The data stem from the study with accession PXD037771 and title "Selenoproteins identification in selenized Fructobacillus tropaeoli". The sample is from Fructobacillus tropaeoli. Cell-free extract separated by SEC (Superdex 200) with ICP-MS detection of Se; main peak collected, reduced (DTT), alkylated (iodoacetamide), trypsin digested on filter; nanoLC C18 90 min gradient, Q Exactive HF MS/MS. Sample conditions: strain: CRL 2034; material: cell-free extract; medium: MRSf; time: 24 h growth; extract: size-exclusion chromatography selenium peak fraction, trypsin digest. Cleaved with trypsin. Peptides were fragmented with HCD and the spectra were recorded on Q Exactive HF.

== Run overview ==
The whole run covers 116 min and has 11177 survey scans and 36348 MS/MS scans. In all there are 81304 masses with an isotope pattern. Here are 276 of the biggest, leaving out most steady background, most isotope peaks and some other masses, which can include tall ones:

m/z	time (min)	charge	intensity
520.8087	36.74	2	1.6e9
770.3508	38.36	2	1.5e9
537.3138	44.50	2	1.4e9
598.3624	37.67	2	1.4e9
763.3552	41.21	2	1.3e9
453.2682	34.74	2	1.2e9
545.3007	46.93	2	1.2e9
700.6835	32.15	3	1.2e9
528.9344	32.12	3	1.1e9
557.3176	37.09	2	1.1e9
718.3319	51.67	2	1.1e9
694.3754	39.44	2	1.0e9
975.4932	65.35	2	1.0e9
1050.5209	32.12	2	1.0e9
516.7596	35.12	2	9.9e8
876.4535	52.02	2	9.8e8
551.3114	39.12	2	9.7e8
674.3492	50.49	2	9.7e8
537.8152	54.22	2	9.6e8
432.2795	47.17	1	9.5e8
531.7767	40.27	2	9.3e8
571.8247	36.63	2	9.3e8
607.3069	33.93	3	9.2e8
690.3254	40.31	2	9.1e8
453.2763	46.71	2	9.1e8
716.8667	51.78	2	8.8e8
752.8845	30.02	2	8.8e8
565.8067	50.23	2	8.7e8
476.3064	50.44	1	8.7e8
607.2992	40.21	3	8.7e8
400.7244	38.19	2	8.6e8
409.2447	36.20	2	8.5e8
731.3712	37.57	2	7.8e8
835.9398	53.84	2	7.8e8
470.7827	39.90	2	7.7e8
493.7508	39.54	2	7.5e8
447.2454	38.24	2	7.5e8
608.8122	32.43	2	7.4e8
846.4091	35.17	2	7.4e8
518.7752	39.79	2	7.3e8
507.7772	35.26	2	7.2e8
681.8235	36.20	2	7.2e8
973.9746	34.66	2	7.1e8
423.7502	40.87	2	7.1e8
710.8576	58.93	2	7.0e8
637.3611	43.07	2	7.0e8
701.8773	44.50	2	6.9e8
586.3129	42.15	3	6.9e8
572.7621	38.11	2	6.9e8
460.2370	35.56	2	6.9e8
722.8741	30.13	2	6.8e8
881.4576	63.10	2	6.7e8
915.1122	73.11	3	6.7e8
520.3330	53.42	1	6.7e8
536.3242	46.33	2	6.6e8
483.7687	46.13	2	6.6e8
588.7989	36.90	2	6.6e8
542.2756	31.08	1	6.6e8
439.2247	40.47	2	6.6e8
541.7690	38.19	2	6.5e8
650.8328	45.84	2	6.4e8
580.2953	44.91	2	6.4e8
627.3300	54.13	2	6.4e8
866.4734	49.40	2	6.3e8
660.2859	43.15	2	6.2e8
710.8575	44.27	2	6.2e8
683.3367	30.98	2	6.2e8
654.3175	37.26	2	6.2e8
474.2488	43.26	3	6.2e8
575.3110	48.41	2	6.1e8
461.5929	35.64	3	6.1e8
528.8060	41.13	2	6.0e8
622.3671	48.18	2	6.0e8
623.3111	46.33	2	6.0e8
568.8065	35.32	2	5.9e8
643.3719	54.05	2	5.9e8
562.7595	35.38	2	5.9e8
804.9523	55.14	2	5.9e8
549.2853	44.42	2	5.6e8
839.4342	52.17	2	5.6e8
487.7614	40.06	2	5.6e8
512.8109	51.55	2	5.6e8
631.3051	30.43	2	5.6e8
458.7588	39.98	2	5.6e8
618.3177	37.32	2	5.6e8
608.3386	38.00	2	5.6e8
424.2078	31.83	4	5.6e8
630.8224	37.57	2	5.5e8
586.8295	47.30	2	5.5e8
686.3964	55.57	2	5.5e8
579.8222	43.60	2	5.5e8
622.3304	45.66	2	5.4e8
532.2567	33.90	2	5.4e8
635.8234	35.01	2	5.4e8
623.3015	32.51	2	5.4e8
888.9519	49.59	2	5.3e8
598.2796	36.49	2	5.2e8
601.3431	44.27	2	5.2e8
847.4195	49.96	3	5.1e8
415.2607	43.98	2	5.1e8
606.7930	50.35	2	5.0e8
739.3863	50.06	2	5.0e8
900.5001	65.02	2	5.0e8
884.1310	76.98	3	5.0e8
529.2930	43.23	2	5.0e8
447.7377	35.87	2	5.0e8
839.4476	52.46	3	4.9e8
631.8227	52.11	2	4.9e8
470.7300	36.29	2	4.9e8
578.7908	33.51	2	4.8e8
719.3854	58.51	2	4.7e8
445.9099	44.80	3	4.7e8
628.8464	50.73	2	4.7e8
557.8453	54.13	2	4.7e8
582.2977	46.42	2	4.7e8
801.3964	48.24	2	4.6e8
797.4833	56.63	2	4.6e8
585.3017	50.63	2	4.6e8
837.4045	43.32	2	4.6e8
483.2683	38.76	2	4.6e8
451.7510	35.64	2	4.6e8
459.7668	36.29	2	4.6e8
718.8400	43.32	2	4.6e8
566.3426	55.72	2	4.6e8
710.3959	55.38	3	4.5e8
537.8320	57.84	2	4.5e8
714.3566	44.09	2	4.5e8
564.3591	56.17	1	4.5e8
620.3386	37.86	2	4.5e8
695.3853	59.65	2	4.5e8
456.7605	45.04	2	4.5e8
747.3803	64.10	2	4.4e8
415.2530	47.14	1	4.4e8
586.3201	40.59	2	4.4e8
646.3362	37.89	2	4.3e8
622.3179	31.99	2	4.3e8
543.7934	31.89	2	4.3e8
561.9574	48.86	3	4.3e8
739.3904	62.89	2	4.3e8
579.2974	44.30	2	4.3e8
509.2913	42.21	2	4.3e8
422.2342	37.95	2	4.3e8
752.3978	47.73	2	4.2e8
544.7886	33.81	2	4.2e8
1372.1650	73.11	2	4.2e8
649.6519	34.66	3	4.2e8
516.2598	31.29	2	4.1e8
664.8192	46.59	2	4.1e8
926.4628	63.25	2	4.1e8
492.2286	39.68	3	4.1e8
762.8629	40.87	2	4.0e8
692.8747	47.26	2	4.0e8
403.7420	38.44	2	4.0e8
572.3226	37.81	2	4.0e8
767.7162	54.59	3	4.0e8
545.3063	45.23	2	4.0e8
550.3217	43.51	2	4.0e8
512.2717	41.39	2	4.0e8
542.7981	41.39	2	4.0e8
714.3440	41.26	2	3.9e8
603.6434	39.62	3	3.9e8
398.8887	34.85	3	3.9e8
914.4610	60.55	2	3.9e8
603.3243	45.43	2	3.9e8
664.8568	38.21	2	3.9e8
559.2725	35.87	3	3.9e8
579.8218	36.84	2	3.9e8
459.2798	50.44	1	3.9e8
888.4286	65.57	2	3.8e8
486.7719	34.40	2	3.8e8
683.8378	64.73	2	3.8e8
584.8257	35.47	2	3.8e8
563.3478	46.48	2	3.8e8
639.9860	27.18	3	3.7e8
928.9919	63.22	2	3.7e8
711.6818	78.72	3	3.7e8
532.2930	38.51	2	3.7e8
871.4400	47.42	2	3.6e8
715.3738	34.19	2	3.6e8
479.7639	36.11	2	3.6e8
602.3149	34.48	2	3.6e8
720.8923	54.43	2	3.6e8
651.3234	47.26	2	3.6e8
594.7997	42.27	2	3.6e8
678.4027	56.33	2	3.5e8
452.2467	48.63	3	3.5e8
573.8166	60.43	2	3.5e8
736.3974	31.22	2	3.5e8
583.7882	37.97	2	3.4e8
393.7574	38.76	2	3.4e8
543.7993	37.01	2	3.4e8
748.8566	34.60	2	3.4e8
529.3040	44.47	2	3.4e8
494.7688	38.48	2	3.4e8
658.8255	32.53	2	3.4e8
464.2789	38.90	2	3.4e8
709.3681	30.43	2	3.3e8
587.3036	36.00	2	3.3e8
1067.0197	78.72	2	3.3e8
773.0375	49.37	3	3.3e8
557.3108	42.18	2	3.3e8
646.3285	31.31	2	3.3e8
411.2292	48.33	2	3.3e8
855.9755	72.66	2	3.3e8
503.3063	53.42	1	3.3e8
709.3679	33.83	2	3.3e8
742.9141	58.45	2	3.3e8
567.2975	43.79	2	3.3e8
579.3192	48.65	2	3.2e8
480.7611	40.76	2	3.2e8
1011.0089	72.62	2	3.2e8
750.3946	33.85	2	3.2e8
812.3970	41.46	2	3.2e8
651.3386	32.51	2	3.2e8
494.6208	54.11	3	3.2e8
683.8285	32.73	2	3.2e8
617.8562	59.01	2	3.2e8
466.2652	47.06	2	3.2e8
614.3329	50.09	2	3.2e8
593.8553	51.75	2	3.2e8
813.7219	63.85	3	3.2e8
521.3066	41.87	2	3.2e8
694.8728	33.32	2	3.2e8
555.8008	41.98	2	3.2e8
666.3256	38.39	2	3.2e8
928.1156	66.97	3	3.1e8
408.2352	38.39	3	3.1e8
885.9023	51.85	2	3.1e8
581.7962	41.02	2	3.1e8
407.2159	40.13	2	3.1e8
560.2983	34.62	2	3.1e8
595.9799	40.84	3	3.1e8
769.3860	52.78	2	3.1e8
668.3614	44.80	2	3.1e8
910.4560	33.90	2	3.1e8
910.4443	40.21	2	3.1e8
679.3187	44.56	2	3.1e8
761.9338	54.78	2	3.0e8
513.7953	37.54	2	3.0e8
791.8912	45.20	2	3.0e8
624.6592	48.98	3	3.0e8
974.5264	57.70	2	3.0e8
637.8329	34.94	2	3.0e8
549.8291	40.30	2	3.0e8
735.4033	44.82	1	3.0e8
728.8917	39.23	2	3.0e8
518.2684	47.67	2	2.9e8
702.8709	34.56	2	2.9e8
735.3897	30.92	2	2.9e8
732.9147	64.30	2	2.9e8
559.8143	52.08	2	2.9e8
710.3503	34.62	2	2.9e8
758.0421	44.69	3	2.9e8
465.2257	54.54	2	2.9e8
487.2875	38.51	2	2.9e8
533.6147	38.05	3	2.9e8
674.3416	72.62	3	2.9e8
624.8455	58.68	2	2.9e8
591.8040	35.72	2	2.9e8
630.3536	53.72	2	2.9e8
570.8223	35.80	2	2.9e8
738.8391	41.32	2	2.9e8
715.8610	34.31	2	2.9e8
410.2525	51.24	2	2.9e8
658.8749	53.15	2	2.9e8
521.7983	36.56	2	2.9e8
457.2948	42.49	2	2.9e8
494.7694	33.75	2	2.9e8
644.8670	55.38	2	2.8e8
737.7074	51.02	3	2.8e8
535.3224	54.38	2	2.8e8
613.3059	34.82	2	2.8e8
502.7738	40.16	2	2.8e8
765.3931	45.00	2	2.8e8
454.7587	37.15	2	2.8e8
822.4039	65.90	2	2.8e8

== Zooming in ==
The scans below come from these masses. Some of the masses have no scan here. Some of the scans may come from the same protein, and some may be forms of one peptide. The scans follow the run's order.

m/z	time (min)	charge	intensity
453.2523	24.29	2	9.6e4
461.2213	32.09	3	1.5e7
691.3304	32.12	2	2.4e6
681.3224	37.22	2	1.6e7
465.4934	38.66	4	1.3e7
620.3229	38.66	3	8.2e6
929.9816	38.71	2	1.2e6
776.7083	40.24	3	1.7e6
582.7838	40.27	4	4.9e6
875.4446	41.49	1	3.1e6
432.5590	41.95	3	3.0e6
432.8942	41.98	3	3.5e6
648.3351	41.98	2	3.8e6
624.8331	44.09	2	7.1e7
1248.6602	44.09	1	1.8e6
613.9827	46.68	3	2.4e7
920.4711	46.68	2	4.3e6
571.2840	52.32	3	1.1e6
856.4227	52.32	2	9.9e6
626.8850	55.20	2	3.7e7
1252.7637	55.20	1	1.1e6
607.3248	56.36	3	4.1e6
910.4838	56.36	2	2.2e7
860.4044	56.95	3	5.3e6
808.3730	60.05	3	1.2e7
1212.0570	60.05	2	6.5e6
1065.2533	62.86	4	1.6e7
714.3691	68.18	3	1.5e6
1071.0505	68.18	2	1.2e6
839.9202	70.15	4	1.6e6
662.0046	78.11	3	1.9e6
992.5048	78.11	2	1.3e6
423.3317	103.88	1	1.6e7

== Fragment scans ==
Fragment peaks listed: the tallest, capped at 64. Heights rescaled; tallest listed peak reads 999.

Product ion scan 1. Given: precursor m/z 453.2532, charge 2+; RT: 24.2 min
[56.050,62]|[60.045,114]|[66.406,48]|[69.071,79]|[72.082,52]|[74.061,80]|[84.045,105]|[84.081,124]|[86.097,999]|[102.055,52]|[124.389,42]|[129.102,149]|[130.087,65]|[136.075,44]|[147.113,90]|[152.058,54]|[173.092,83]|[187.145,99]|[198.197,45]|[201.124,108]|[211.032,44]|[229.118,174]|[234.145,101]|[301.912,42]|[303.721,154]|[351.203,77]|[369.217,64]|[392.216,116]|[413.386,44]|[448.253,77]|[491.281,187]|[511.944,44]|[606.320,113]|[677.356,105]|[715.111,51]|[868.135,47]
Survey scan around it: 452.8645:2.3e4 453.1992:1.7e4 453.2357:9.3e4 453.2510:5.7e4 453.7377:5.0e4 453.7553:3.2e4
Marked peaks:
ion	m/z
y1 +K	147.113
y2 +S	234.145
y4 +AS	392.216
y5 +V	491.281
y1-18	129.102
y1-17	130.087
a1	102.055
a2	173.092
imm(S)	60.045
imm(V)	72.082
imm(T)	74.061
imm(E-18)	84.045
imm(K-17)	84.081
imm(L/I)	86.097
Sequence: EATIVASSK
Certainty: 65%
Protein: Phosphoserine aminotransferase (serC, A0ABM9MP17), if the peptide is right

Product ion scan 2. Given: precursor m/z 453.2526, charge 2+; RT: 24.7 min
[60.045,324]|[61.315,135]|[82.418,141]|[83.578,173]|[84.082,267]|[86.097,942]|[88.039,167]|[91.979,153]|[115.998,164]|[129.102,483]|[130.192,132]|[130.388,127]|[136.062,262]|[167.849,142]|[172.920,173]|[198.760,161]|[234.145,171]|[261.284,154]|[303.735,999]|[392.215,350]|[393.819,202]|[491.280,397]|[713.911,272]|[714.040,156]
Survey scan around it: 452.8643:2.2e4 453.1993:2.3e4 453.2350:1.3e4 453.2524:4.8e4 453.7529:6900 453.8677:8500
Marked peaks:
ion	m/z
y2 +SK	234.145
y4 +AS	392.215
y5 +V	491.280
y1-18	129.102
imm(S)	60.045
imm(K-17)	84.082
imm(L/I)	86.097
Sequence: EATIVASSK
Certainty: 70%
Protein: Phosphoserine aminotransferase (serC, A0ABM9MP17), if the peptide is right

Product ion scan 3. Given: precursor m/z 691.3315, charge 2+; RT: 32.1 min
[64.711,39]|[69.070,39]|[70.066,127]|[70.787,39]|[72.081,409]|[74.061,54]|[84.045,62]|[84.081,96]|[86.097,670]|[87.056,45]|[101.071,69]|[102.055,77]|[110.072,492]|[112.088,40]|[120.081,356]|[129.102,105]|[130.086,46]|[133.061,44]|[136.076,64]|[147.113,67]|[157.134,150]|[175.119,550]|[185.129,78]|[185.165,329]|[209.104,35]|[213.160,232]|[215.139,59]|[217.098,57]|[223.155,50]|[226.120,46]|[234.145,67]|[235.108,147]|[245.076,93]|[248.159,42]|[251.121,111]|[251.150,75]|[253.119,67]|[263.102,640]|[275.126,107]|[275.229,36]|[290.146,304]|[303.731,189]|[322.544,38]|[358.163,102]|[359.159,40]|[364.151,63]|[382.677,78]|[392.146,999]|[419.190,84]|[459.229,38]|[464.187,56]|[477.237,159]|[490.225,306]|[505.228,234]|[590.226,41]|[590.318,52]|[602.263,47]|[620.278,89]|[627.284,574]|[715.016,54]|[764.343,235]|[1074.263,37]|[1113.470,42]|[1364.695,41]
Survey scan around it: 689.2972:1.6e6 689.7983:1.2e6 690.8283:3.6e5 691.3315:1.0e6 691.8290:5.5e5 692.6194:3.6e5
Marked peaks:
ion	m/z
y1 +R	175.119
y2 +D	290.146
y3 +E	419.190
y4 +A	490.225
y5 +H	627.284
y6 +H	764.343
y6^2	382.677
b2 +FD	263.102
b3 +E	392.146
b4 +I	505.228
a2	235.108
a3	364.151
a4	477.237
int HA	209.104
int IH-28	223.155
int DE	245.076
int IH	251.150
int HH	275.126
int DEI	358.163
imm(E-18)	84.045
imm(L/I)	86.097
imm(E)	102.055
imm(H)	110.072
imm(R-17)	112.088
imm(F)	120.081
Sequence: FDEIIHHAEDR
Certainty: 99%
Protein: Phosphoserine aminotransferase (serC, A0ABM9MP17)

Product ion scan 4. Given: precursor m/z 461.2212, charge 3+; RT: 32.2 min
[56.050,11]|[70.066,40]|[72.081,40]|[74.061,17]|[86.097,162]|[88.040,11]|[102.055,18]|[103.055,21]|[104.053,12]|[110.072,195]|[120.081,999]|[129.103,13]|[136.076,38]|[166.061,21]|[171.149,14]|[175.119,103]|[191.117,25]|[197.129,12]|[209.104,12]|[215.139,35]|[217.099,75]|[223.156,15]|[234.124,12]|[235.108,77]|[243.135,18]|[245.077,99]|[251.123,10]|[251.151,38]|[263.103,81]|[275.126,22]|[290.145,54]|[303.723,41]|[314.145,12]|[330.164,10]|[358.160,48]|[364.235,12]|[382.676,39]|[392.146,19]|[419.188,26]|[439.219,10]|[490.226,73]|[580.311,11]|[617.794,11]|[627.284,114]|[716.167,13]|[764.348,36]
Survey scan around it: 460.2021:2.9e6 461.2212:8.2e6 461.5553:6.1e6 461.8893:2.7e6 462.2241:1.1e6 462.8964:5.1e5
Same neutral mass as scan 3, in a different charge state and at about the same time. Shared peaks include scan 3's b3, y1, y2, y3, y4, y5, y6 and y6^2.
Marked peaks:
ion	m/z
y1 +R	175.119
y2 +D	290.145
y3 +E	419.188
y4 +A	490.226
y5 +H	627.284
y5^2	314.145
y6 +H	764.348
y6^2	382.676
y7^2 +I	439.219
y10^2 +DEI	617.794
b2 +FD	263.103
b3 +E	392.146
a2	235.108
int HA	209.104
int EI-28	215.139
int IH-28	223.156
int EI	243.135
int DE	245.077
int IH	251.151
int HH	275.126
int DEI	358.160
int IIH	364.235
imm(L/I)	86.097
imm(D)	88.040
imm(E)	102.055
imm(H)	110.072
imm(F)	120.081
Sequence: FDEIIHHAEDR
Certainty: 99%
Protein: Phosphoserine aminotransferase (serC, A0ABM9MP17)

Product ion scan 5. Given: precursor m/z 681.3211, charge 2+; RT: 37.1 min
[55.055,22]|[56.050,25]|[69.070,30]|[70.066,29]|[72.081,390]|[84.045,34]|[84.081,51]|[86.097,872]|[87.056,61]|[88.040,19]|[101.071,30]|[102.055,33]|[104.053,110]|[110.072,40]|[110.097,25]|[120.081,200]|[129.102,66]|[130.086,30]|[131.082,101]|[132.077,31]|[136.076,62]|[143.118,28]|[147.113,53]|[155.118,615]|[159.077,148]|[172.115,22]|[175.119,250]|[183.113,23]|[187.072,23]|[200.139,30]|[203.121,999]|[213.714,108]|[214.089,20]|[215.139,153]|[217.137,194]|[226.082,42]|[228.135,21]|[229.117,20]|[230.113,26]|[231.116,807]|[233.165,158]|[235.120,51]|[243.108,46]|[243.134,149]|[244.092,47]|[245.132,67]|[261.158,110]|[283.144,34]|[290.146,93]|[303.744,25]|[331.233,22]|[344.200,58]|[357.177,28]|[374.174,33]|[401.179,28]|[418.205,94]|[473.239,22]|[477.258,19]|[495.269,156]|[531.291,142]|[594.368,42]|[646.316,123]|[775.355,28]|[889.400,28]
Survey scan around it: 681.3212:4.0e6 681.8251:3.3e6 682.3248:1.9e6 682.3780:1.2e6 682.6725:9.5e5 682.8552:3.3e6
Marked peaks:
ion	m/z
y1 +R	175.119
y2 +D	290.146
y3 +Q	418.205
y4 +L	531.291
y5 +D	646.316
y6 +E	775.355
y7 +N	889.400
b2 +VM	231.116
b3 +I	344.200
b4 +E	473.239
y3-17	401.179
a2	203.121
int IE-28	215.139
int MI-28	217.137
int EN-18	226.082
int DL	229.117
int IE	243.134
int EN	244.092
int MI	245.132
int IEN	357.177
int MIE	374.174
imm(V)	72.081
imm(E-18)	84.045
imm(L/I)	86.097
imm(N)	87.056
imm(D)	88.040
imm(Q)	101.071
imm(E)	102.055
imm(M)	104.053
Sequence: VMIENEDLQDR
Certainty: 99%
Protein: Adapter protein MecA (mecA, A0A3F3GZ56)

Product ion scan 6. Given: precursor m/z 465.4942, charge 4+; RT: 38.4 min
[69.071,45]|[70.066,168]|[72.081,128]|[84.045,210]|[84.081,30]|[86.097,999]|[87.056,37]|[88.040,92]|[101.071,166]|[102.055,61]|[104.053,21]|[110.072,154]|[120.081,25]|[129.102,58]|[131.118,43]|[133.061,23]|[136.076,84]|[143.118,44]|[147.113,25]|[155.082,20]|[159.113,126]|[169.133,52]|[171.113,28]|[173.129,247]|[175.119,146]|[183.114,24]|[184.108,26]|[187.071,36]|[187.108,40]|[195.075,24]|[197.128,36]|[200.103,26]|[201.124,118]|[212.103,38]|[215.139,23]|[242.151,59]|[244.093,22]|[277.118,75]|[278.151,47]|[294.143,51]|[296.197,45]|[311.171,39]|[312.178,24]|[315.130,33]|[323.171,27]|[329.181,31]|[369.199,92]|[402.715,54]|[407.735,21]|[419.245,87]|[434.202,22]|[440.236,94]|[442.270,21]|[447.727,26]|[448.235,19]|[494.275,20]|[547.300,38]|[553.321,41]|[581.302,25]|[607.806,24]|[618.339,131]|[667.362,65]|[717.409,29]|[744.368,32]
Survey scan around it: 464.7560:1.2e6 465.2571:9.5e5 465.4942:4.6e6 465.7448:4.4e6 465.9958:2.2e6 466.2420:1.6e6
Marked peaks:
ion	m/z
y1 +R	175.119
y2 +H	312.178
y3 +G	369.199
y4 +A	440.236
y5 +L	553.321
y6 +N	667.362
y7^2 +H	402.715
b2 +IS	201.124
b4 +LQ	442.270
y11-17^2	607.806
b2-18	183.114
b3-18	296.197
a2	173.129
int GL-28	143.118
int GL	171.113
int AD	187.071
int QA	200.103
int LQ	242.151
int DQ	244.093
int SLQ-18	311.171
int QAD	315.130
int SLQ	329.181
imm(E-18)	84.045
imm(L/I)	86.097
imm(N)	87.056
imm(D)	88.040
imm(Q)	101.071
imm(E)	102.055
imm(H)	110.072
Sequence: ISLQADQEGLHNLAGHR
Certainty: 99%
Protein: Phosphoserine aminotransferase (serC, A0ABM9MP17)

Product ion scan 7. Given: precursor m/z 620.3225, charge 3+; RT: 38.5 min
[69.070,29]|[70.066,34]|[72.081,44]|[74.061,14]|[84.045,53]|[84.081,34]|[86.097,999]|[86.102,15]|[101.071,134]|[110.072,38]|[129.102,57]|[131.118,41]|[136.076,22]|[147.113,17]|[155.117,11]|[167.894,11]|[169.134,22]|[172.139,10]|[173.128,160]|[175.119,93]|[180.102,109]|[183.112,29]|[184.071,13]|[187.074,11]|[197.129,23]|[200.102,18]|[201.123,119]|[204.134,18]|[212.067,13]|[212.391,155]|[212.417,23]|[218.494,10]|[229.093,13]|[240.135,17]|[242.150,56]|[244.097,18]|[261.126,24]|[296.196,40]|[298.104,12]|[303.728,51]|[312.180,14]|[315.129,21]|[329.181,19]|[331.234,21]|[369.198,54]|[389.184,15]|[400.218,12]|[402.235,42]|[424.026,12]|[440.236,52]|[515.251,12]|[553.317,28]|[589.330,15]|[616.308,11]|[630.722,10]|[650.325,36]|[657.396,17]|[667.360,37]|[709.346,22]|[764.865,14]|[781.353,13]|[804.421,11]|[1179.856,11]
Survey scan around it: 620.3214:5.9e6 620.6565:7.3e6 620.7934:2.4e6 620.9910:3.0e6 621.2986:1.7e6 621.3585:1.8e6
Same neutral mass as scan 6, at another charge and at about the same time. The peaks in common include scan 6's b2, y1, y2, y3, y4, y5 and y6.
Marked peaks:
ion	m/z
y1 +R	175.119
y2 +H	312.180
y3 +G	369.198
y4 +A	440.236
y5 +L	553.317
y6 +N	667.360
y7 +H	804.421
y11^2	616.308
y13^2 +AD	709.346
b2 +IS	201.123
y6-17	650.325
y14-17^2	764.865
b2-18	183.112
b3-18	296.196
a2	173.128
int QA	200.102
int LQ	242.150
int QAD	315.129
int SLQ	329.181
int SLQA	400.218
imm(E-18)	84.045
imm(L/I)	86.097
imm(Q)	101.071
imm(H)	110.072
Sequence: ISLQADQEGLHNLAGHR
Certainty: 99%
Protein: Phosphoserine aminotransferase (serC, A0ABM9MP17)

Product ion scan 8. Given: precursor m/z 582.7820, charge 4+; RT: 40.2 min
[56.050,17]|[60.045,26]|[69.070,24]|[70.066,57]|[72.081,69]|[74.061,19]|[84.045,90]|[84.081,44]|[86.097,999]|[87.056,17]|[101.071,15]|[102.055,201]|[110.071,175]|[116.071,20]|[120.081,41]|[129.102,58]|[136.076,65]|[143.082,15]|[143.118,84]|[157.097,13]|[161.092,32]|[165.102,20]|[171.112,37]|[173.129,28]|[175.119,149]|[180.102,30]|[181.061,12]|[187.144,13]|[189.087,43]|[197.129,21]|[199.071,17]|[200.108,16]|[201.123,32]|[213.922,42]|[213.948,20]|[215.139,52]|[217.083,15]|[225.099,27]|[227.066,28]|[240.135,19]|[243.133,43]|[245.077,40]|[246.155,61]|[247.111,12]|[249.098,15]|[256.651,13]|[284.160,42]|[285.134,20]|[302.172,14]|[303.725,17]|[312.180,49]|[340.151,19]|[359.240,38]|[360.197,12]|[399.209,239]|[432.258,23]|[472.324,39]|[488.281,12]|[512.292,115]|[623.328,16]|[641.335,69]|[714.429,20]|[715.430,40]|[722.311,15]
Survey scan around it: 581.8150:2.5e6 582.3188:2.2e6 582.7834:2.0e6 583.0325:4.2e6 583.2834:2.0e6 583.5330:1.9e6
Marked peaks:
ion	m/z
y1 +R	175.119
y2 +H	312.180
y3 +S	399.209
y3^2	200.108
y4 +I	512.292
y4^2	256.651
y5 +E	641.335
b2 +ED	245.077
y5-18	623.328
b2-18	227.066
b3-18	340.151
b12-18^2	722.311
a1	102.055
a2	217.083
int SI-28	173.129
int SI	201.123
int LE-28	215.139
int SH	225.099
int LE	243.133
imm(S)	60.045
imm(E-18)	84.045
imm(K-17)	84.081
imm(L/I)	86.097
imm(N)	87.056
imm(H)	110.071
imm(Y)	136.076
Sequence: EDLEKEENSHYSILEISHR
Certainty: 90%
Protein: Phosphoserine aminotransferase (serC, A0ABM9MP17)

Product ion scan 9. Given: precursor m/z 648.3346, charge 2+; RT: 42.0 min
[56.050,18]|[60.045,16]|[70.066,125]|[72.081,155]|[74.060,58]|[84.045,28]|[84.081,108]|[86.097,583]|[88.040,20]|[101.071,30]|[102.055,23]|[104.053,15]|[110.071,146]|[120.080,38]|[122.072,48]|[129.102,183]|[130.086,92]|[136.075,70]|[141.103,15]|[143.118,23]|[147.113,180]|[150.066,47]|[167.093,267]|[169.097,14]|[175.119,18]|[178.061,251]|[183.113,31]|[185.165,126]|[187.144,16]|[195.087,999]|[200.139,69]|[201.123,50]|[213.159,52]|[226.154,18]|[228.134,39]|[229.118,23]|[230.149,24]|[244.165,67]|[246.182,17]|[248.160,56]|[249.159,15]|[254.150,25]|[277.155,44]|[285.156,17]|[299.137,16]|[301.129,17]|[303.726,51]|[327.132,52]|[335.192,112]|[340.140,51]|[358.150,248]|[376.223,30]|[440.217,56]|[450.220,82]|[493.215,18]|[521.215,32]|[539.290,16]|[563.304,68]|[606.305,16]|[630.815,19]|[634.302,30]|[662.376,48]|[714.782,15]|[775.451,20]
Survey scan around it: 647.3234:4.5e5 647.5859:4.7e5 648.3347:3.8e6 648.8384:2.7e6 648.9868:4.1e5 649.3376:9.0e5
Marked peaks:
ion	m/z
y1 +K	147.113
y2 +T	248.160
y3 +S	335.192
y4 +D	450.220
y5 +L	563.304
y6 +V	662.376
y7 +L	775.451
b2 +GH	195.087
b3 +Y	358.150
b4 +Y	521.215
b5 +L	634.302
y1-18	129.102
y1-17	130.086
y2-18	230.149
b3-18	340.140
a2	167.093
a4	493.215
a5	606.305
int LV-28	185.165
int LD-28	201.123
int LV	213.159
int LD	229.118
int YL-28	249.159
int YL	277.155
int YY-28	299.137
int HY	301.129
int YY	327.132
int YLV	376.223
int YYL	440.217
int YYLV	539.290
imm(S)	60.045
imm(V)	72.081
imm(T)	74.060
imm(K-17)	84.081
imm(L/I)	86.097
imm(D)	88.040
imm(H)	110.071
imm(Y)	136.075
Sequence: GHYYLVLDSTK
Certainty: 99%
Protein: Adapter protein MecA (mecA, A0A3F3GZ56)

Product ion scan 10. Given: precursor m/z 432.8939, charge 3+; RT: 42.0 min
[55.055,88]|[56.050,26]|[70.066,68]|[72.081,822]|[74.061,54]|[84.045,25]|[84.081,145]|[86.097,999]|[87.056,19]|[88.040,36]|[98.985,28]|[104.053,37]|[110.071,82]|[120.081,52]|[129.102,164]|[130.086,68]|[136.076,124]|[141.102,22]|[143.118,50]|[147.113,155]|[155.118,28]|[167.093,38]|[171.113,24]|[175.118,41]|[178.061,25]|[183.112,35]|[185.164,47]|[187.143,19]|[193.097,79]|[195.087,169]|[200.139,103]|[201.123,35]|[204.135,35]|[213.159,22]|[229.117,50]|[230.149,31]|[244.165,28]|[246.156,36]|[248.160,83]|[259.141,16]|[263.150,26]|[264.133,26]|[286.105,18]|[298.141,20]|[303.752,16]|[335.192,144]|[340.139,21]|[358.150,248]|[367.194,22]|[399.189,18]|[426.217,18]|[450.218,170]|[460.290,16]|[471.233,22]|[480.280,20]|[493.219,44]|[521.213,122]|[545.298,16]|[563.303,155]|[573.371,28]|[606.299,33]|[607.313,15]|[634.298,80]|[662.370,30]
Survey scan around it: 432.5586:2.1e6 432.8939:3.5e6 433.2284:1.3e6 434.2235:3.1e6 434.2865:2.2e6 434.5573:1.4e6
Marked peaks:
ion	m/z
y1 +K	147.113
y1^2	74.061
y2 +T	248.160
y3 +S	335.192
y4 +D	450.218
y5 +L	563.303
y6 +V	662.370
b2 +GH	195.087
b3 +Y	358.150
b4 +Y	521.213
b5 +L	634.298
y1-18	129.102
y1-17	130.086
y2-18	230.149
b3-18	340.139
a2	167.093
a4	493.219
a5	606.299
int LV-28	185.164
int LD-28	201.123
int LV	213.159
int LD	229.117
imm(V)	72.081
imm(K-17)	84.081
imm(L/I)	86.097
imm(D)	88.040
imm(H)	110.071
imm(Y)	136.076
Sequence: GHYYLVLDSTK picked at isotope +1
Certainty: 99%
Protein: Adapter protein MecA (mecA, A0A3F3GZ56)

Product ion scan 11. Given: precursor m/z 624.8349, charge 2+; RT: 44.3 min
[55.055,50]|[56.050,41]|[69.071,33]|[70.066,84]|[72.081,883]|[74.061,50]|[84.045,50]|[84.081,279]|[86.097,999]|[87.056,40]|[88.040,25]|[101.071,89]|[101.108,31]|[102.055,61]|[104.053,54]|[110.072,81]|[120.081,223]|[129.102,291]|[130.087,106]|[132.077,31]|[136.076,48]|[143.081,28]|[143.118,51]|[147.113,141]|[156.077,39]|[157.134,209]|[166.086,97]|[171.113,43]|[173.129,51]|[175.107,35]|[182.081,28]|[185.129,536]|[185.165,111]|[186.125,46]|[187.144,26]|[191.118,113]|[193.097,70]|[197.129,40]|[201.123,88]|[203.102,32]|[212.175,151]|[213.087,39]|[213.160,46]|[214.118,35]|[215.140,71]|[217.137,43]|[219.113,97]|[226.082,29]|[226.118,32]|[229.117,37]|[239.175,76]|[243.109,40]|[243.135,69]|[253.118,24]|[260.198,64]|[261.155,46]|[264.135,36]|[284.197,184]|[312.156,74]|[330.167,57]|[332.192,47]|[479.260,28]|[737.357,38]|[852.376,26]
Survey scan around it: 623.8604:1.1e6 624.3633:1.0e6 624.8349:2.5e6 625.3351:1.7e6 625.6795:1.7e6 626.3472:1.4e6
Marked peaks:
ion	m/z
y1 +K	147.113
y2 +N	261.155
y3 +A	332.192
y4 +F	479.260
y7 +SGN	737.357
y8 +D	852.376
b2 +IA	185.129
b3 +V	284.197
y1-18	129.102
y1-17	130.087
a2	157.134
int AV-28	143.118
int AV	171.113
int VL-28	185.165
int FA-28	191.118
int LD-28	201.123
int VL	213.160
int FA	219.113
int LD	229.117
imm(V)	72.081
imm(K-17)	84.081
imm(L/I)	86.097
imm(N)	87.056
imm(D)	88.040
imm(K)	101.108
imm(F)	120.081
Sequence: IAVLDSGNFANK
Certainty: 99%
Protein: Phosphoserine aminotransferase (serC, A0ABM9MP17)

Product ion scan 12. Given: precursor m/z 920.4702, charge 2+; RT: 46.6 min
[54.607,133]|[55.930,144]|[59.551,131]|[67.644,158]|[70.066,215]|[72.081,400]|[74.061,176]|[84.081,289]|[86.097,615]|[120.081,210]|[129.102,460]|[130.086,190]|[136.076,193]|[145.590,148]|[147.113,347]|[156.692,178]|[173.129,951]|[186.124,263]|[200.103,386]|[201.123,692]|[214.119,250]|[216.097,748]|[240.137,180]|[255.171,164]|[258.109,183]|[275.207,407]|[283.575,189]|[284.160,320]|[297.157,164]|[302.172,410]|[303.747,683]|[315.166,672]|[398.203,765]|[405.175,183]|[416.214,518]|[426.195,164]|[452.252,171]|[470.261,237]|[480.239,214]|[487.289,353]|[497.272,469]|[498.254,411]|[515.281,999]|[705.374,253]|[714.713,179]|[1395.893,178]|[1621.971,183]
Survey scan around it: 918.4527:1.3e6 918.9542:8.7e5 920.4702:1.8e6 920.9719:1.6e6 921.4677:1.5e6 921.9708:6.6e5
Marked peaks:
ion	m/z
y1 +K	147.113
y2 +K	275.207
y6	705.374
b2 +SL	201.123
b3 +T	302.172
b4 +N	416.214
b5 +V	515.281
y1-18	129.102
y1-17	130.086
b3-18	284.160
b4-18	398.203
b5-18	497.272
b5-17	498.254
a2	173.129
a5	487.289
int NV-28	186.124
int NV	214.119
int TN	216.097
int TNV-18	297.157
int TNV	315.166
imm(V)	72.081
imm(T)	74.061
imm(K-17)	84.081
imm(L/I)	86.097
imm(F)	120.081
Sequence: SLTNVVFTTGDSDLDKK
Certainty: 90%
Protein: Phosphoserine aminotransferase (serC, A0ABM9MP17)

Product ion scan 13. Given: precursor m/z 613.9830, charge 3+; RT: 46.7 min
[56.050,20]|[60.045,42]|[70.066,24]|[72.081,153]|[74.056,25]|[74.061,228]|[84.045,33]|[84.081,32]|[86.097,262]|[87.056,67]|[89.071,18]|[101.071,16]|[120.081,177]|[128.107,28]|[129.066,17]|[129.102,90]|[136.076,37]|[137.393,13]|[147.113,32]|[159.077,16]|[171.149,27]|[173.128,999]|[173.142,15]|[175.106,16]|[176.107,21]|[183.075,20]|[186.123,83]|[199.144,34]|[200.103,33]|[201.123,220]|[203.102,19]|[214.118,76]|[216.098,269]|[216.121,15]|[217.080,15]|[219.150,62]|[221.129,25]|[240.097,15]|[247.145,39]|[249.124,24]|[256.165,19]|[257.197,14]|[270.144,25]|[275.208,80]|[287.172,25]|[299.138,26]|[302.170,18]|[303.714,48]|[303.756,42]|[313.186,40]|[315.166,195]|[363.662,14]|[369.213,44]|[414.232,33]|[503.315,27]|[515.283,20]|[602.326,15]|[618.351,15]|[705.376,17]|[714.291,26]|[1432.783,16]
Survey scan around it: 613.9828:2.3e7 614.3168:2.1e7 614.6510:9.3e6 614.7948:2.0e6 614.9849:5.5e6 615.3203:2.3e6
Same neutral mass as scan 12, in a different charge state and at about the same time. Shared peaks include scan 12's b2, b3, b5, y1, y2 and y6.
Marked peaks:
ion	m/z
y1 +K	147.113
y1^2	74.061
y2 +K	275.208
y4 +LD	503.315
y5 +D	618.351
y6 +S	705.376
b2 +SL	201.123
b3 +T	302.170
b5 +NV	515.283
y1-18	129.102
y2-18	257.197
a1	60.045
a2	173.128
int TG	159.077
int VV-28	171.149
int TT-28	175.106
int NV-28	186.123
int VV	199.144
int TT	203.102
int NV	214.118
int TN	216.098
int VF-28	219.150
int FT-28	221.129
int VF	247.145
int FT	249.124
int NVV	313.186
int TNV	315.166
int TNVV	414.232
imm(V)	72.081
imm(K-17)	84.081
imm(L/I)	86.097
imm(N)	87.056
imm(F)	120.081
Sequence: SLTNVVFTTGDSDLDKK
Certainty: 99%
Protein: Phosphoserine aminotransferase (serC, A0ABM9MP17)

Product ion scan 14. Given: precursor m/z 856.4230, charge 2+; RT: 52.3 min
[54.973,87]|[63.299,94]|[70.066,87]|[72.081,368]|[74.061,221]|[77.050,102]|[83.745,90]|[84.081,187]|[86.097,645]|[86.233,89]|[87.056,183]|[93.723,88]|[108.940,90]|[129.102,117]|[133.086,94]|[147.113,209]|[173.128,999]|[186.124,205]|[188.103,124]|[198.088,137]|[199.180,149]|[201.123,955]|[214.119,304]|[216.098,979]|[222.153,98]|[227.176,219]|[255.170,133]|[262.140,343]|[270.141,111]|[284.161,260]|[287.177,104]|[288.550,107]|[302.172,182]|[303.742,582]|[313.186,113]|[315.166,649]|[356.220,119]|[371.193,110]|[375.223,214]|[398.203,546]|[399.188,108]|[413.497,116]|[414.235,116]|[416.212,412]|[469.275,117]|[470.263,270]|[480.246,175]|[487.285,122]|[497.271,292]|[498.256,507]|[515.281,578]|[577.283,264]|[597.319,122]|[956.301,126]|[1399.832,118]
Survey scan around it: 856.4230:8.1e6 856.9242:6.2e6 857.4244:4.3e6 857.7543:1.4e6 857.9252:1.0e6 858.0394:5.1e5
Compared with scan 12, the neutral mass is about 128.09 Da lighter. The peaks in common include that scan's b2, b3, b4, b5 and y1. Moved by the same mass: scan 12's y6 to 577.283 (y5 here).
Marked peaks:
ion	m/z
y1 +K	147.113
y2 +D	262.140
y3 +L	375.223
y5 +SD	577.283
b2 +SL	201.123
b3 +T	302.172
b4 +N	416.212
b5 +V	515.281
y1-18	129.102
b3-18	284.161
b4-18	398.203
b4-17	399.188
b5-18	497.271
b5-17	498.256
b6-17	597.319
a2	173.128
a5	487.285
int NV-28	186.124
int TN-28	188.103
int TN-18	198.088
int NV	214.119
int TN	216.098
int NVV	313.186
int TNV	315.166
int TNVV	414.235
imm(V)	72.081
imm(T)	74.061
imm(K-17)	84.081
imm(L/I)	86.097
imm(N)	87.056
Sequence: SLTNVVFTTGDSDLDK
Certainty: 99%
Protein: Phosphoserine aminotransferase (serC, A0ABM9MP17)

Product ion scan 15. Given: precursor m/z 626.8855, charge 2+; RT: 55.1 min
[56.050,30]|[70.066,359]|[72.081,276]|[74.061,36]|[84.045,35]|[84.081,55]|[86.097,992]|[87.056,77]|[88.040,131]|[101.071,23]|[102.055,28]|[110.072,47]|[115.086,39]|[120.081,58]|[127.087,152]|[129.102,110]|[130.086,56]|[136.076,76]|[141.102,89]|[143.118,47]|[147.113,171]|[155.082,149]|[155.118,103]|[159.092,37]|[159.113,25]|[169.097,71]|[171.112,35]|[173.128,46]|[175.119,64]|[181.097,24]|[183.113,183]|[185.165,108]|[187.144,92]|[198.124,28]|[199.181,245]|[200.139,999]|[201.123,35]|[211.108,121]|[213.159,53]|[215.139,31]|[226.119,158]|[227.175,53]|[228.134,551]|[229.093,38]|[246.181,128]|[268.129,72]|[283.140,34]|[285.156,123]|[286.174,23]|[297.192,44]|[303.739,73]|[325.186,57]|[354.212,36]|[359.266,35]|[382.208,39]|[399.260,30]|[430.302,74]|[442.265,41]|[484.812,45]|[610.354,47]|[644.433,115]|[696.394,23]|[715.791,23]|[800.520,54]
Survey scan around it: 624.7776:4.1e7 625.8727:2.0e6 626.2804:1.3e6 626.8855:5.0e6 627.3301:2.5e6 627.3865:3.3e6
Marked peaks:
ion	m/z
y1 +K	147.113
y2 +V	246.181
y3 +I	359.266
y4 +A	430.302
y6 +TL	644.433
y8 +GV	800.520
y10^2 +PA	484.812
b2 +NL	228.134
b3 +G	285.156
b4 +P	382.208
y1-18	129.102
y1-17	130.086
b2-17	211.108
b3-17	268.129
a1	87.056
a2	200.139
a4	354.212
int GP-28	127.087
int PA-28	141.102
int LG-28	143.118
int GP	155.082
int PA	169.097
int LG	171.112
int VT-28	173.128
int VT-18	183.113
int IV-28	185.165
int TL-28	187.144
int VT	201.123
int IV	213.159
int TL	215.139
int GPA	226.119
int GPAG	283.140
int TLA	286.174
int PAGV	325.186
int TLAI	399.260
imm(P)	70.066
imm(V)	72.081
imm(T)	74.061
imm(K-17)	84.081
imm(L/I)	86.097
Sequence: NLGPAGVTLAIVK
Certainty: 99%
Protein: Phosphoserine aminotransferase (serC, A0ABM9MP17)

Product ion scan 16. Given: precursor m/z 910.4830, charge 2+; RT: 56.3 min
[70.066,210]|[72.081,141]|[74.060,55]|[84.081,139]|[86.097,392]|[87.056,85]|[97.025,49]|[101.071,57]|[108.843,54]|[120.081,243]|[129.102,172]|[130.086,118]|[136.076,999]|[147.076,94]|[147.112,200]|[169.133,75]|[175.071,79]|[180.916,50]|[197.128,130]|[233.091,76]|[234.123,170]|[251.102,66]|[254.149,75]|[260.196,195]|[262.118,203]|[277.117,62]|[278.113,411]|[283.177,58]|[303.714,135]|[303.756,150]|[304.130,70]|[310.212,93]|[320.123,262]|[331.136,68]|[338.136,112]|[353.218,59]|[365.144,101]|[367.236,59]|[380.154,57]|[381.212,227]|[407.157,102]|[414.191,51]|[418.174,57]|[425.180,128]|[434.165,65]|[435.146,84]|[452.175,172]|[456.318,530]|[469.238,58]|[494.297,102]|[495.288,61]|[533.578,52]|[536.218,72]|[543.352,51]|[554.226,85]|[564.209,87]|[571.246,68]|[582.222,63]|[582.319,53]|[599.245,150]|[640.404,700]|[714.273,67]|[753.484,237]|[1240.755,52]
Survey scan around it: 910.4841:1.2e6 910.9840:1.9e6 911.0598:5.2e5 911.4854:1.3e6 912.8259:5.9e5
Marked peaks:
ion	m/z
y1 +K	147.112
y2 +I	260.196
y4 +PV	456.318
y5 +S	543.352
y6 +P	640.404
y7 +L	753.484
b2 +SS	175.071
b3 +Y	338.136
b4 +N	452.175
b5 +F	599.245
y1-18	129.102
y1-17	130.086
b3-18	320.123
b4-18	434.165
b4-17	435.146
b5-17	582.222
a2	147.076
a5	571.246
int PV-28	169.133
int PV	197.128
int SY-18	233.091
int NF-28	234.123
int SY	251.102
int PGV	254.149
int NF	262.118
int YN	278.113
int VLP	310.212
int SYN	365.144
int PGVL	367.236
int PSPV	381.212
int YNF	425.180
int PSPVI	494.297
imm(P)	70.066
imm(V)	72.081
imm(K-17)	84.081
imm(L/I)	86.097
imm(N)	87.056
imm(F)	120.081
imm(Y)	136.076
Sequence: SSYNFSAGPGVLPSPVIK
Certainty: 99%
Protein: Phosphoserine aminotransferase (serC, A0ABM9MP17)

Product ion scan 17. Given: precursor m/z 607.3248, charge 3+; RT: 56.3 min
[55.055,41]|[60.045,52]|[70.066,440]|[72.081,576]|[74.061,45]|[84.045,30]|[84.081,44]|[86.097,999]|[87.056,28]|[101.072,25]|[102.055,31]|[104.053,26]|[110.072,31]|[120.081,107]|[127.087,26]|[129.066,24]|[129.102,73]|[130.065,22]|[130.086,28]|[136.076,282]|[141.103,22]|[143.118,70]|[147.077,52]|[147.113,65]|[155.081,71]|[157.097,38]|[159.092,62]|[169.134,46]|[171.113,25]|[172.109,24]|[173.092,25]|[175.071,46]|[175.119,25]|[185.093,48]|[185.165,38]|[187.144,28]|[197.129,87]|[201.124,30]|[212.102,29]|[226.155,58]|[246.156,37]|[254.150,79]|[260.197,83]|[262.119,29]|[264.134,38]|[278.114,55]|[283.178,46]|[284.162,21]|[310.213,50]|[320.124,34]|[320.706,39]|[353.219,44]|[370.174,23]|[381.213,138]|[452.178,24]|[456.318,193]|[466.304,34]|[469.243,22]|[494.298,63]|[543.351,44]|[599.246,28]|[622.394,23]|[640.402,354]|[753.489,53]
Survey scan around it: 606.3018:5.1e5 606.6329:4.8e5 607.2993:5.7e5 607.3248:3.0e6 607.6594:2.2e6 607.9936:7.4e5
The same neutral mass as scan 16, at another charge and at about the same time. Recurring here: that scan's b4, b5, y1, y2, y4, y5, y6 and y7.
Marked peaks:
ion	m/z
y1 +K	147.113
y1^2	74.061
y2 +I	260.197
y4 +PV	456.318
y5 +S	543.351
y6 +P	640.402
y6^2	320.706
y7 +L	753.489
b2 +SS	175.071
b4 +YN	452.178
b5 +F	599.246
y1-18	129.102
y1-17	130.086
y6-18	622.394
b3-18	320.124
a1	60.045
a2	147.077
int AG-28	101.072
int GP-28	127.087
int AG	129.066
int GP	155.081
int GV	157.097
int PV-28	169.134
int PS	185.093
int PV	197.129
int GPG	212.102
int PGV	254.150
int NF	262.119
int YN	278.114
int SPV	284.162
int VLP	310.213
int PSPV	381.213
int PSPVI	494.298
imm(P)	70.066
imm(V)	72.081
imm(K-17)	84.081
imm(L/I)	86.097
imm(N)	87.056
imm(F)	120.081
imm(Y)	136.076
Sequence: SSYNFSAGPGVLPSPVIK
Certainty: 99%
Protein: Phosphoserine aminotransferase (serC, A0ABM9MP17)

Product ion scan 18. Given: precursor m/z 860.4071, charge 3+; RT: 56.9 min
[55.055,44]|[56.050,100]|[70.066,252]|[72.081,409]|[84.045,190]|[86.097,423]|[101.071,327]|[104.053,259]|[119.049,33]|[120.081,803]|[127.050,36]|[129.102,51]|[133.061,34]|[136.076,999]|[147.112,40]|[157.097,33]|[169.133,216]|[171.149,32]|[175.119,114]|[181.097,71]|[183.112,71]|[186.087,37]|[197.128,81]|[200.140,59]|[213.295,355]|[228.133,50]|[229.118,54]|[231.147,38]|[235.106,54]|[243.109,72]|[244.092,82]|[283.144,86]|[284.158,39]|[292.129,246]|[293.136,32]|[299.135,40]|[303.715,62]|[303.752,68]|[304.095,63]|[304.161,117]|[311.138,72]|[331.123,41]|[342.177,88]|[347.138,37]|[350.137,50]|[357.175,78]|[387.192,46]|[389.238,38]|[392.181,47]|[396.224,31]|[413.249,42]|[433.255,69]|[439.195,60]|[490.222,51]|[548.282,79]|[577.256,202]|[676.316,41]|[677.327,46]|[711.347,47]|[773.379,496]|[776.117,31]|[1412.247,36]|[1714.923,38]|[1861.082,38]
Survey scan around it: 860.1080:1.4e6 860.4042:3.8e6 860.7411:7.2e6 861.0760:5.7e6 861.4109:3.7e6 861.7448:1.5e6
Marked peaks:
ion	m/z
y1 +R	175.119
y2 +E	304.161
y4 +GE	490.222
y5 +S	577.256
y6 +V	676.316
y7 +P	773.379
y7^2	387.192
b3 +RLY	433.255
b4 +D	548.282
b5 +Y	711.347
int VP-28	169.133
int VP	197.128
int QV-28	200.140
int QV	228.133
int LD	229.118
int DQ	244.092
int FY-28	283.144
int PVS	284.158
int YQ	292.129
int FY	311.138
int DQS	331.123
int SDF	350.137
int LDQ	357.175
int LYD	392.181
int FYQ	439.195
imm(P)	70.066
imm(V)	72.081
imm(E-18)	84.045
imm(L/I)	86.097
imm(Q)	101.071
imm(F)	120.081
imm(Y)	136.076
Sequence: RLYDYLDQSDFYQVPVSGEER
Certainty: 90%
Protein: Phosphoserine aminotransferase (serC, A0ABM9MP17)

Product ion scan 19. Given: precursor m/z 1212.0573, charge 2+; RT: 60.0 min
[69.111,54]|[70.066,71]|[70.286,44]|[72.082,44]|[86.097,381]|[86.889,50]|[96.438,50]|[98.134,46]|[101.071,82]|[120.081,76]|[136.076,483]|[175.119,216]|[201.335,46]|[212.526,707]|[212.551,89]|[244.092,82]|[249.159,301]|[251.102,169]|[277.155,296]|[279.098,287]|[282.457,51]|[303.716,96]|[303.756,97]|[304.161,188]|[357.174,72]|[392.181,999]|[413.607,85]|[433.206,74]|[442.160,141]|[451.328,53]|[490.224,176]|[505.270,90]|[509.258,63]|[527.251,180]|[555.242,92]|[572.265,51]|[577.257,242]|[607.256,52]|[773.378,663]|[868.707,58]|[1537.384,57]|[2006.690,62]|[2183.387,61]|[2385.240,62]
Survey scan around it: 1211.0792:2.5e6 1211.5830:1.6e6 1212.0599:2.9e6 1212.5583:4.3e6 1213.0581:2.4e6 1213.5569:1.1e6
Against scan 18, the neutral mass is about 156.10 Da lighter. The peaks in common include scan 18's y1, y2, y4, y5 and y7. Shifted by that mass: scan 18's b3 to 277.155 (b2 here), b4 to 392.181 (b3 here), b5 to 555.242 (b4 here).
Marked peaks:
ion	m/z
y1 +R	175.119
y2 +E	304.161
y3 +E	433.206
y4 +G	490.224
y5 +S	577.257
y7 +PV	773.378
b2 +LY	277.155
b3 +D	392.181
b4 +Y	555.242
a2	249.159
a4	527.251
int DQ	244.092
int YD-28	251.102
int YD	279.098
int LDQ	357.174
int YDY	442.160
imm(P)	70.066
imm(V)	72.082
imm(L/I)	86.097
imm(Q)	101.071
imm(F)	120.081
imm(Y)	136.076
Sequence: LYDYLDQSDFYQVPVSGEER
Certainty: 90%
Protein: Phosphoserine aminotransferase (serC, A0ABM9MP17)

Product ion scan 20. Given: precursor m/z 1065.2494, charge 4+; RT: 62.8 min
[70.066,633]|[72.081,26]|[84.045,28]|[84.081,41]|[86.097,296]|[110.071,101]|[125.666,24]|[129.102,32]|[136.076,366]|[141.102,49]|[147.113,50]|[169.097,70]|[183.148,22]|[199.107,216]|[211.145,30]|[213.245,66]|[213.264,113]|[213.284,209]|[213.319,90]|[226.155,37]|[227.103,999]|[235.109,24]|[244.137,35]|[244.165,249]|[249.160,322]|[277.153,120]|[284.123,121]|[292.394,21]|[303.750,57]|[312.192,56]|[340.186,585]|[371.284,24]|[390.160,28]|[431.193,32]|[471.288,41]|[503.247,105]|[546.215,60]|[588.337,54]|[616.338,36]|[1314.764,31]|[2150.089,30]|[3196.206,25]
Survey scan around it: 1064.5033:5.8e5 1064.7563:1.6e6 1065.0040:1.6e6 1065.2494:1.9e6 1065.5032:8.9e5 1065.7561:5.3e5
Marked peaks:
ion	m/z
y1 +K	147.113
y2 +P	244.165
y4 +NL	471.288
b2 +YL	277.153
b4 +PE	503.247
b5 +L	616.338
y1-18	129.102
y2-18	226.155
a2	249.160
a5	588.337
int PA-28	141.102
int PA	169.097
int LP-28	183.148
int PE-28	199.107
int LP	211.145
int PE	227.103
int PAD	284.123
int LPE	340.186
int PADF	431.193
int PADFD	546.215
imm(P)	70.066
imm(E-18)	84.045
imm(K-17)	84.081
imm(L/I)	86.097
imm(H)	110.071
imm(Y)	136.076
Sequence: YLPELPADFDAADYDYLHITTNN[+0.9840]TIEGSTYHQDNLPK picked at isotope +2
Certainty: 20%
Alternative assignments: YLPELPADFDAADYDYLHITTN[+0.9840]NTIEGSTYHQDNLPK picked at isotope +2 (prob. 20%); YLPELPADFDAADYDYLHITTNNTIEGSTYHQDNLPK picked at isotope +3 (prob. 15%); YLPELPADFDAADYDYLHITTNNTIEGSTYHQ[+0.9840]DNLPK picked at isotope +2 (prob. 5%)
Deamidation and a 13C precursor both add about 1 Da.
Protein: Phosphoserine aminotransferase (serC, A0ABM9MP17), if the peptide is right

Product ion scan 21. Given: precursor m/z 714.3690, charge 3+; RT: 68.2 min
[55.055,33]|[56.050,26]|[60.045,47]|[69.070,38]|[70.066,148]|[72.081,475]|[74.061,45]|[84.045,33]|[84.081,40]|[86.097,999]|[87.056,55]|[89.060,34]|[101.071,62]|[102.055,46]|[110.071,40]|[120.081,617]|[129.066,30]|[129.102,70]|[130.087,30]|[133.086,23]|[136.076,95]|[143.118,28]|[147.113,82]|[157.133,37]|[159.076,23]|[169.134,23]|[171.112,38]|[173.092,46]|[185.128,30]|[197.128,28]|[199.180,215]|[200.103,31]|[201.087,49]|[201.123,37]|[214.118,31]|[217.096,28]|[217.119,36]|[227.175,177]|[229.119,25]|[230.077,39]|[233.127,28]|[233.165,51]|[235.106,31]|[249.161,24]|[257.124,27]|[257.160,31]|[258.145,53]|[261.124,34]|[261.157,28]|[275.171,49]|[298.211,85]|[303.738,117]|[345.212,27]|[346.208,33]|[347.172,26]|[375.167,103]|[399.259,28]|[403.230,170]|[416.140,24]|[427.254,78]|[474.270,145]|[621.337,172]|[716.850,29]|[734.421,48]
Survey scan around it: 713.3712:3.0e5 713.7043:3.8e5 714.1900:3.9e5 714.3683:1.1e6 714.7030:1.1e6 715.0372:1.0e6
Marked peaks:
ion	m/z
y1 +K	147.113
y1^2	74.061
y2 +Q	275.171
y3 +A	346.208
y4 +G	403.230
y5 +A	474.270
y6 +F	621.337
y7 +I	734.421
b2 +IL	227.175
b3 +A	298.211
b4 +E	427.254
y1-18	129.102
y1-17	130.087
y2-18	257.160
y2-17	258.145
a2	199.180
a4	399.259
int AG	129.066
int LA-28	157.133
int SA	159.076
int AE-28	173.092
int LA	185.128
int AQ	200.103
int AE	201.087
int NV	214.118
int FS-18	217.096
int PY-28	233.127
int IF-28	233.165
int FS	235.106
int GAQ	257.124
int PY	261.124
int IF	261.157
int FAGA	347.172
int PYN	375.167
imm(S)	60.045
imm(P)	70.066
imm(V)	72.081
imm(E-18)	84.045
imm(K-17)	84.081
imm(L/I)	86.097
imm(N)	87.056
imm(Q)	101.071
imm(E)	102.055
imm(F)	120.081
imm(Y)	136.076
Sequence: ILAEPYNVSDFSAIFAGAQK
Certainty: 99%
Protein: Phosphoserine aminotransferase (serC, A0ABM9MP17)

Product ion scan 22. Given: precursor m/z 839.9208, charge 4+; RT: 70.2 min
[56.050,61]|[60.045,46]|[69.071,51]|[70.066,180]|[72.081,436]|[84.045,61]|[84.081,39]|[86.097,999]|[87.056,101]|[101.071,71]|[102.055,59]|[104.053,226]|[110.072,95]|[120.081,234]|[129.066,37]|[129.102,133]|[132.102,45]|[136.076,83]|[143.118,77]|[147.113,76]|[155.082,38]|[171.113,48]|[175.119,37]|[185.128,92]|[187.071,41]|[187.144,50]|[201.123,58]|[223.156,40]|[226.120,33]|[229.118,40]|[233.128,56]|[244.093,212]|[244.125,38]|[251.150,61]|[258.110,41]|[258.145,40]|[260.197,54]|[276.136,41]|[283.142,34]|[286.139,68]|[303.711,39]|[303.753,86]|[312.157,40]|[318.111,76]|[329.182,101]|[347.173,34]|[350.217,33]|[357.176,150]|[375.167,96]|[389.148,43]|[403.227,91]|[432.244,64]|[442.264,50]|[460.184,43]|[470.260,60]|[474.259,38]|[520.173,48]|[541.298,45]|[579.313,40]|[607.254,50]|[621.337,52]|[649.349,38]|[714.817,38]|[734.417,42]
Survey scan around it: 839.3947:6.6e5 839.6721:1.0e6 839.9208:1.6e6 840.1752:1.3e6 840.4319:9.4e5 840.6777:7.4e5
Marked peaks:
ion	m/z
y1 +K	147.113
y4 +GAQ	403.227
y5 +A	474.259
y6 +F	621.337
y7 +I	734.417
y1-18	129.102
y2-17	258.145
y3-17	329.182
int AG	129.066
int VA-28	143.118
int VA	171.113
int LA	185.128
int AD	187.071
int HL-28	223.156
int HL	251.150
int VAD	286.139
int ADM	318.111
int FAGA	347.173
int HLV	350.217
int PYN	375.167
imm(S)	60.045
imm(P)	70.066
imm(V)	72.081
imm(E-18)	84.045
imm(K-17)	84.081
imm(L/I)	86.097
imm(N)	87.056
imm(Q)	101.071
imm(E)	102.055
imm(M)	104.053
imm(H)	110.072
imm(F)	120.081
imm(Y)	136.076
Sequence: TTGHLVADMSSNILAEPYNVSDFSAIFAGAQK picked at isotope +2
Certainty: 55%
Protein: Phosphoserine aminotransferase (serC, A0ABM9MP17), if the peptide is right

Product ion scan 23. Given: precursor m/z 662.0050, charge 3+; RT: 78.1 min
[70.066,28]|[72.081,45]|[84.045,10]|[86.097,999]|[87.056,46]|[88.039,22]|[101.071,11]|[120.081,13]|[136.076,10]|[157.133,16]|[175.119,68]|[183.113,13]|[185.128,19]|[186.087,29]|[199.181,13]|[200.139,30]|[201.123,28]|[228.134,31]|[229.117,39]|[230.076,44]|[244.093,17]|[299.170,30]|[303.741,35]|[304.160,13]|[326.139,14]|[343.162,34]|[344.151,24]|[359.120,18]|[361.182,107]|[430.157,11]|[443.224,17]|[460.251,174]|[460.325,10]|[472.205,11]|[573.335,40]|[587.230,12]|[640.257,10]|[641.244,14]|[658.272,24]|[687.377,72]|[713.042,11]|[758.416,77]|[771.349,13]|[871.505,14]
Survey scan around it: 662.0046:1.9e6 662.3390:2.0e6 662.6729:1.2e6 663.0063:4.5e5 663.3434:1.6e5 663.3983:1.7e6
Marked peaks:
ion	m/z
y1 +R	175.119
y2 +E	304.160
y3 +G	361.182
y4 +V	460.251
y5 +I	573.335
y6 +N	687.377
y7 +A	758.416
y8 +L	871.505
b2 +LD	229.117
b4 +DQ	472.205
b5 +D	587.230
b6 +A	658.272
b7 +L	771.349
y4-17	443.224
b3-18	326.139
b6-18	640.257
b6-17	641.244
a2	201.123
int AL-28	157.133
int AL	185.128
int AN	186.087
int LN-28	200.139
int LN	228.134
int ND	230.076
int DQ	244.093
int ALN	299.170
int LND	343.162
int DDQ	359.120
int DQDA	430.157
imm(V)	72.081
imm(E-18)	84.045
imm(L/I)	86.097
imm(N)	87.056
imm(D)	88.039
imm(Q)	101.071
Sequence: LDDQDALNDLLANIVGER
Certainty: 99%
Protein: Adapter protein MecA (mecA, A0A3F3GZ56)

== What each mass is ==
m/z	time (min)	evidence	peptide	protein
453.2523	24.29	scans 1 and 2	EATIVASSK (uncertain)	serC, if the peptide is right
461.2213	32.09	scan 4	FDEIIHHAEDR	serC
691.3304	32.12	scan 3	FDEIIHHAEDR	serC
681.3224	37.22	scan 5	VMIENEDLQDR	mecA
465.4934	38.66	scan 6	ISLQADQEGLHNLAGHR	serC
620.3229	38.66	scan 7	ISLQADQEGLHNLAGHR	serC
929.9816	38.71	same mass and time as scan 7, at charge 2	ISLQADQEGLHNLAGHR	serC
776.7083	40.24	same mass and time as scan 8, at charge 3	EDLEKEENSHYSILEISHR	serC
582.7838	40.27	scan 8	EDLEKEENSHYSILEISHR	serC
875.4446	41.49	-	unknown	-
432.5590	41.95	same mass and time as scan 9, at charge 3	GHYYLVLDSTK	mecA
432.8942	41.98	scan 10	GHYYLVLDSTK picked at isotope +1	mecA
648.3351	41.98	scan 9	GHYYLVLDSTK	mecA
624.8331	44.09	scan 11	IAVLDSGNFANK	serC
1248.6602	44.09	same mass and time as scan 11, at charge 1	IAVLDSGNFANK	serC
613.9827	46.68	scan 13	SLTNVVFTTGDSDLDKK	serC
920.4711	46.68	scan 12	SLTNVVFTTGDSDLDKK	serC
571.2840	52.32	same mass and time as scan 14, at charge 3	SLTNVVFTTGDSDLDK	serC
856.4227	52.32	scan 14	SLTNVVFTTGDSDLDK	serC
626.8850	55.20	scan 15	NLGPAGVTLAIVK	serC
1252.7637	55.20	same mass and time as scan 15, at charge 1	NLGPAGVTLAIVK	serC
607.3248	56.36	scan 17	SSYNFSAGPGVLPSPVIK	serC
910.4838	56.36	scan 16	SSYNFSAGPGVLPSPVIK	serC
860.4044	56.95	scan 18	RLYDYLDQSDFYQVPVSGEER	serC
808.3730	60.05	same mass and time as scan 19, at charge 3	LYDYLDQSDFYQVPVSGEER	serC
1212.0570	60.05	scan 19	LYDYLDQSDFYQVPVSGEER	serC
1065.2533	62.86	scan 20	YLPELPADFDAADYDYLHITTNN[+0.9840]TIEGSTYHQDNLPK picked at isotope +2 (only a guess)	serC, if the peptide is right
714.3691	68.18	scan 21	ILAEPYNVSDFSAIFAGAQK	serC
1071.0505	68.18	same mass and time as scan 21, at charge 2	ILAEPYNVSDFSAIFAGAQK	serC
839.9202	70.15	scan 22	TTGHLVADMSSNILAEPYNVSDFSAIFAGAQK picked at isotope +2 (uncertain)	serC, if the peptide is right
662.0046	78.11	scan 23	LDDQDALNDLLANIVGER	mecA
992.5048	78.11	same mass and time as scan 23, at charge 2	LDDQDALNDLLANIVGER	mecA
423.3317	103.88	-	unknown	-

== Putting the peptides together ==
- Scans 3, 4, 6, 7, 8, 11, 12, 13, 14, 15, 16, 17, 18, 19 and 21: 11 peptides of Phosphoserine aminotransferase (serC, A0ABM9MP17). These scans cover residues 14-31, 35-53, 57-67, 105-116, 190-222 and 287-341 of its 375 residues. Scans 1, 2, 20 and 22 may belong here too.
- Scans 5, 9, 10 and 23: 3 peptides of Adapter protein MecA (mecA, A0A3F3GZ56). These scans cover residues 13-23, 78-95 and 169-179 of its 231 residues.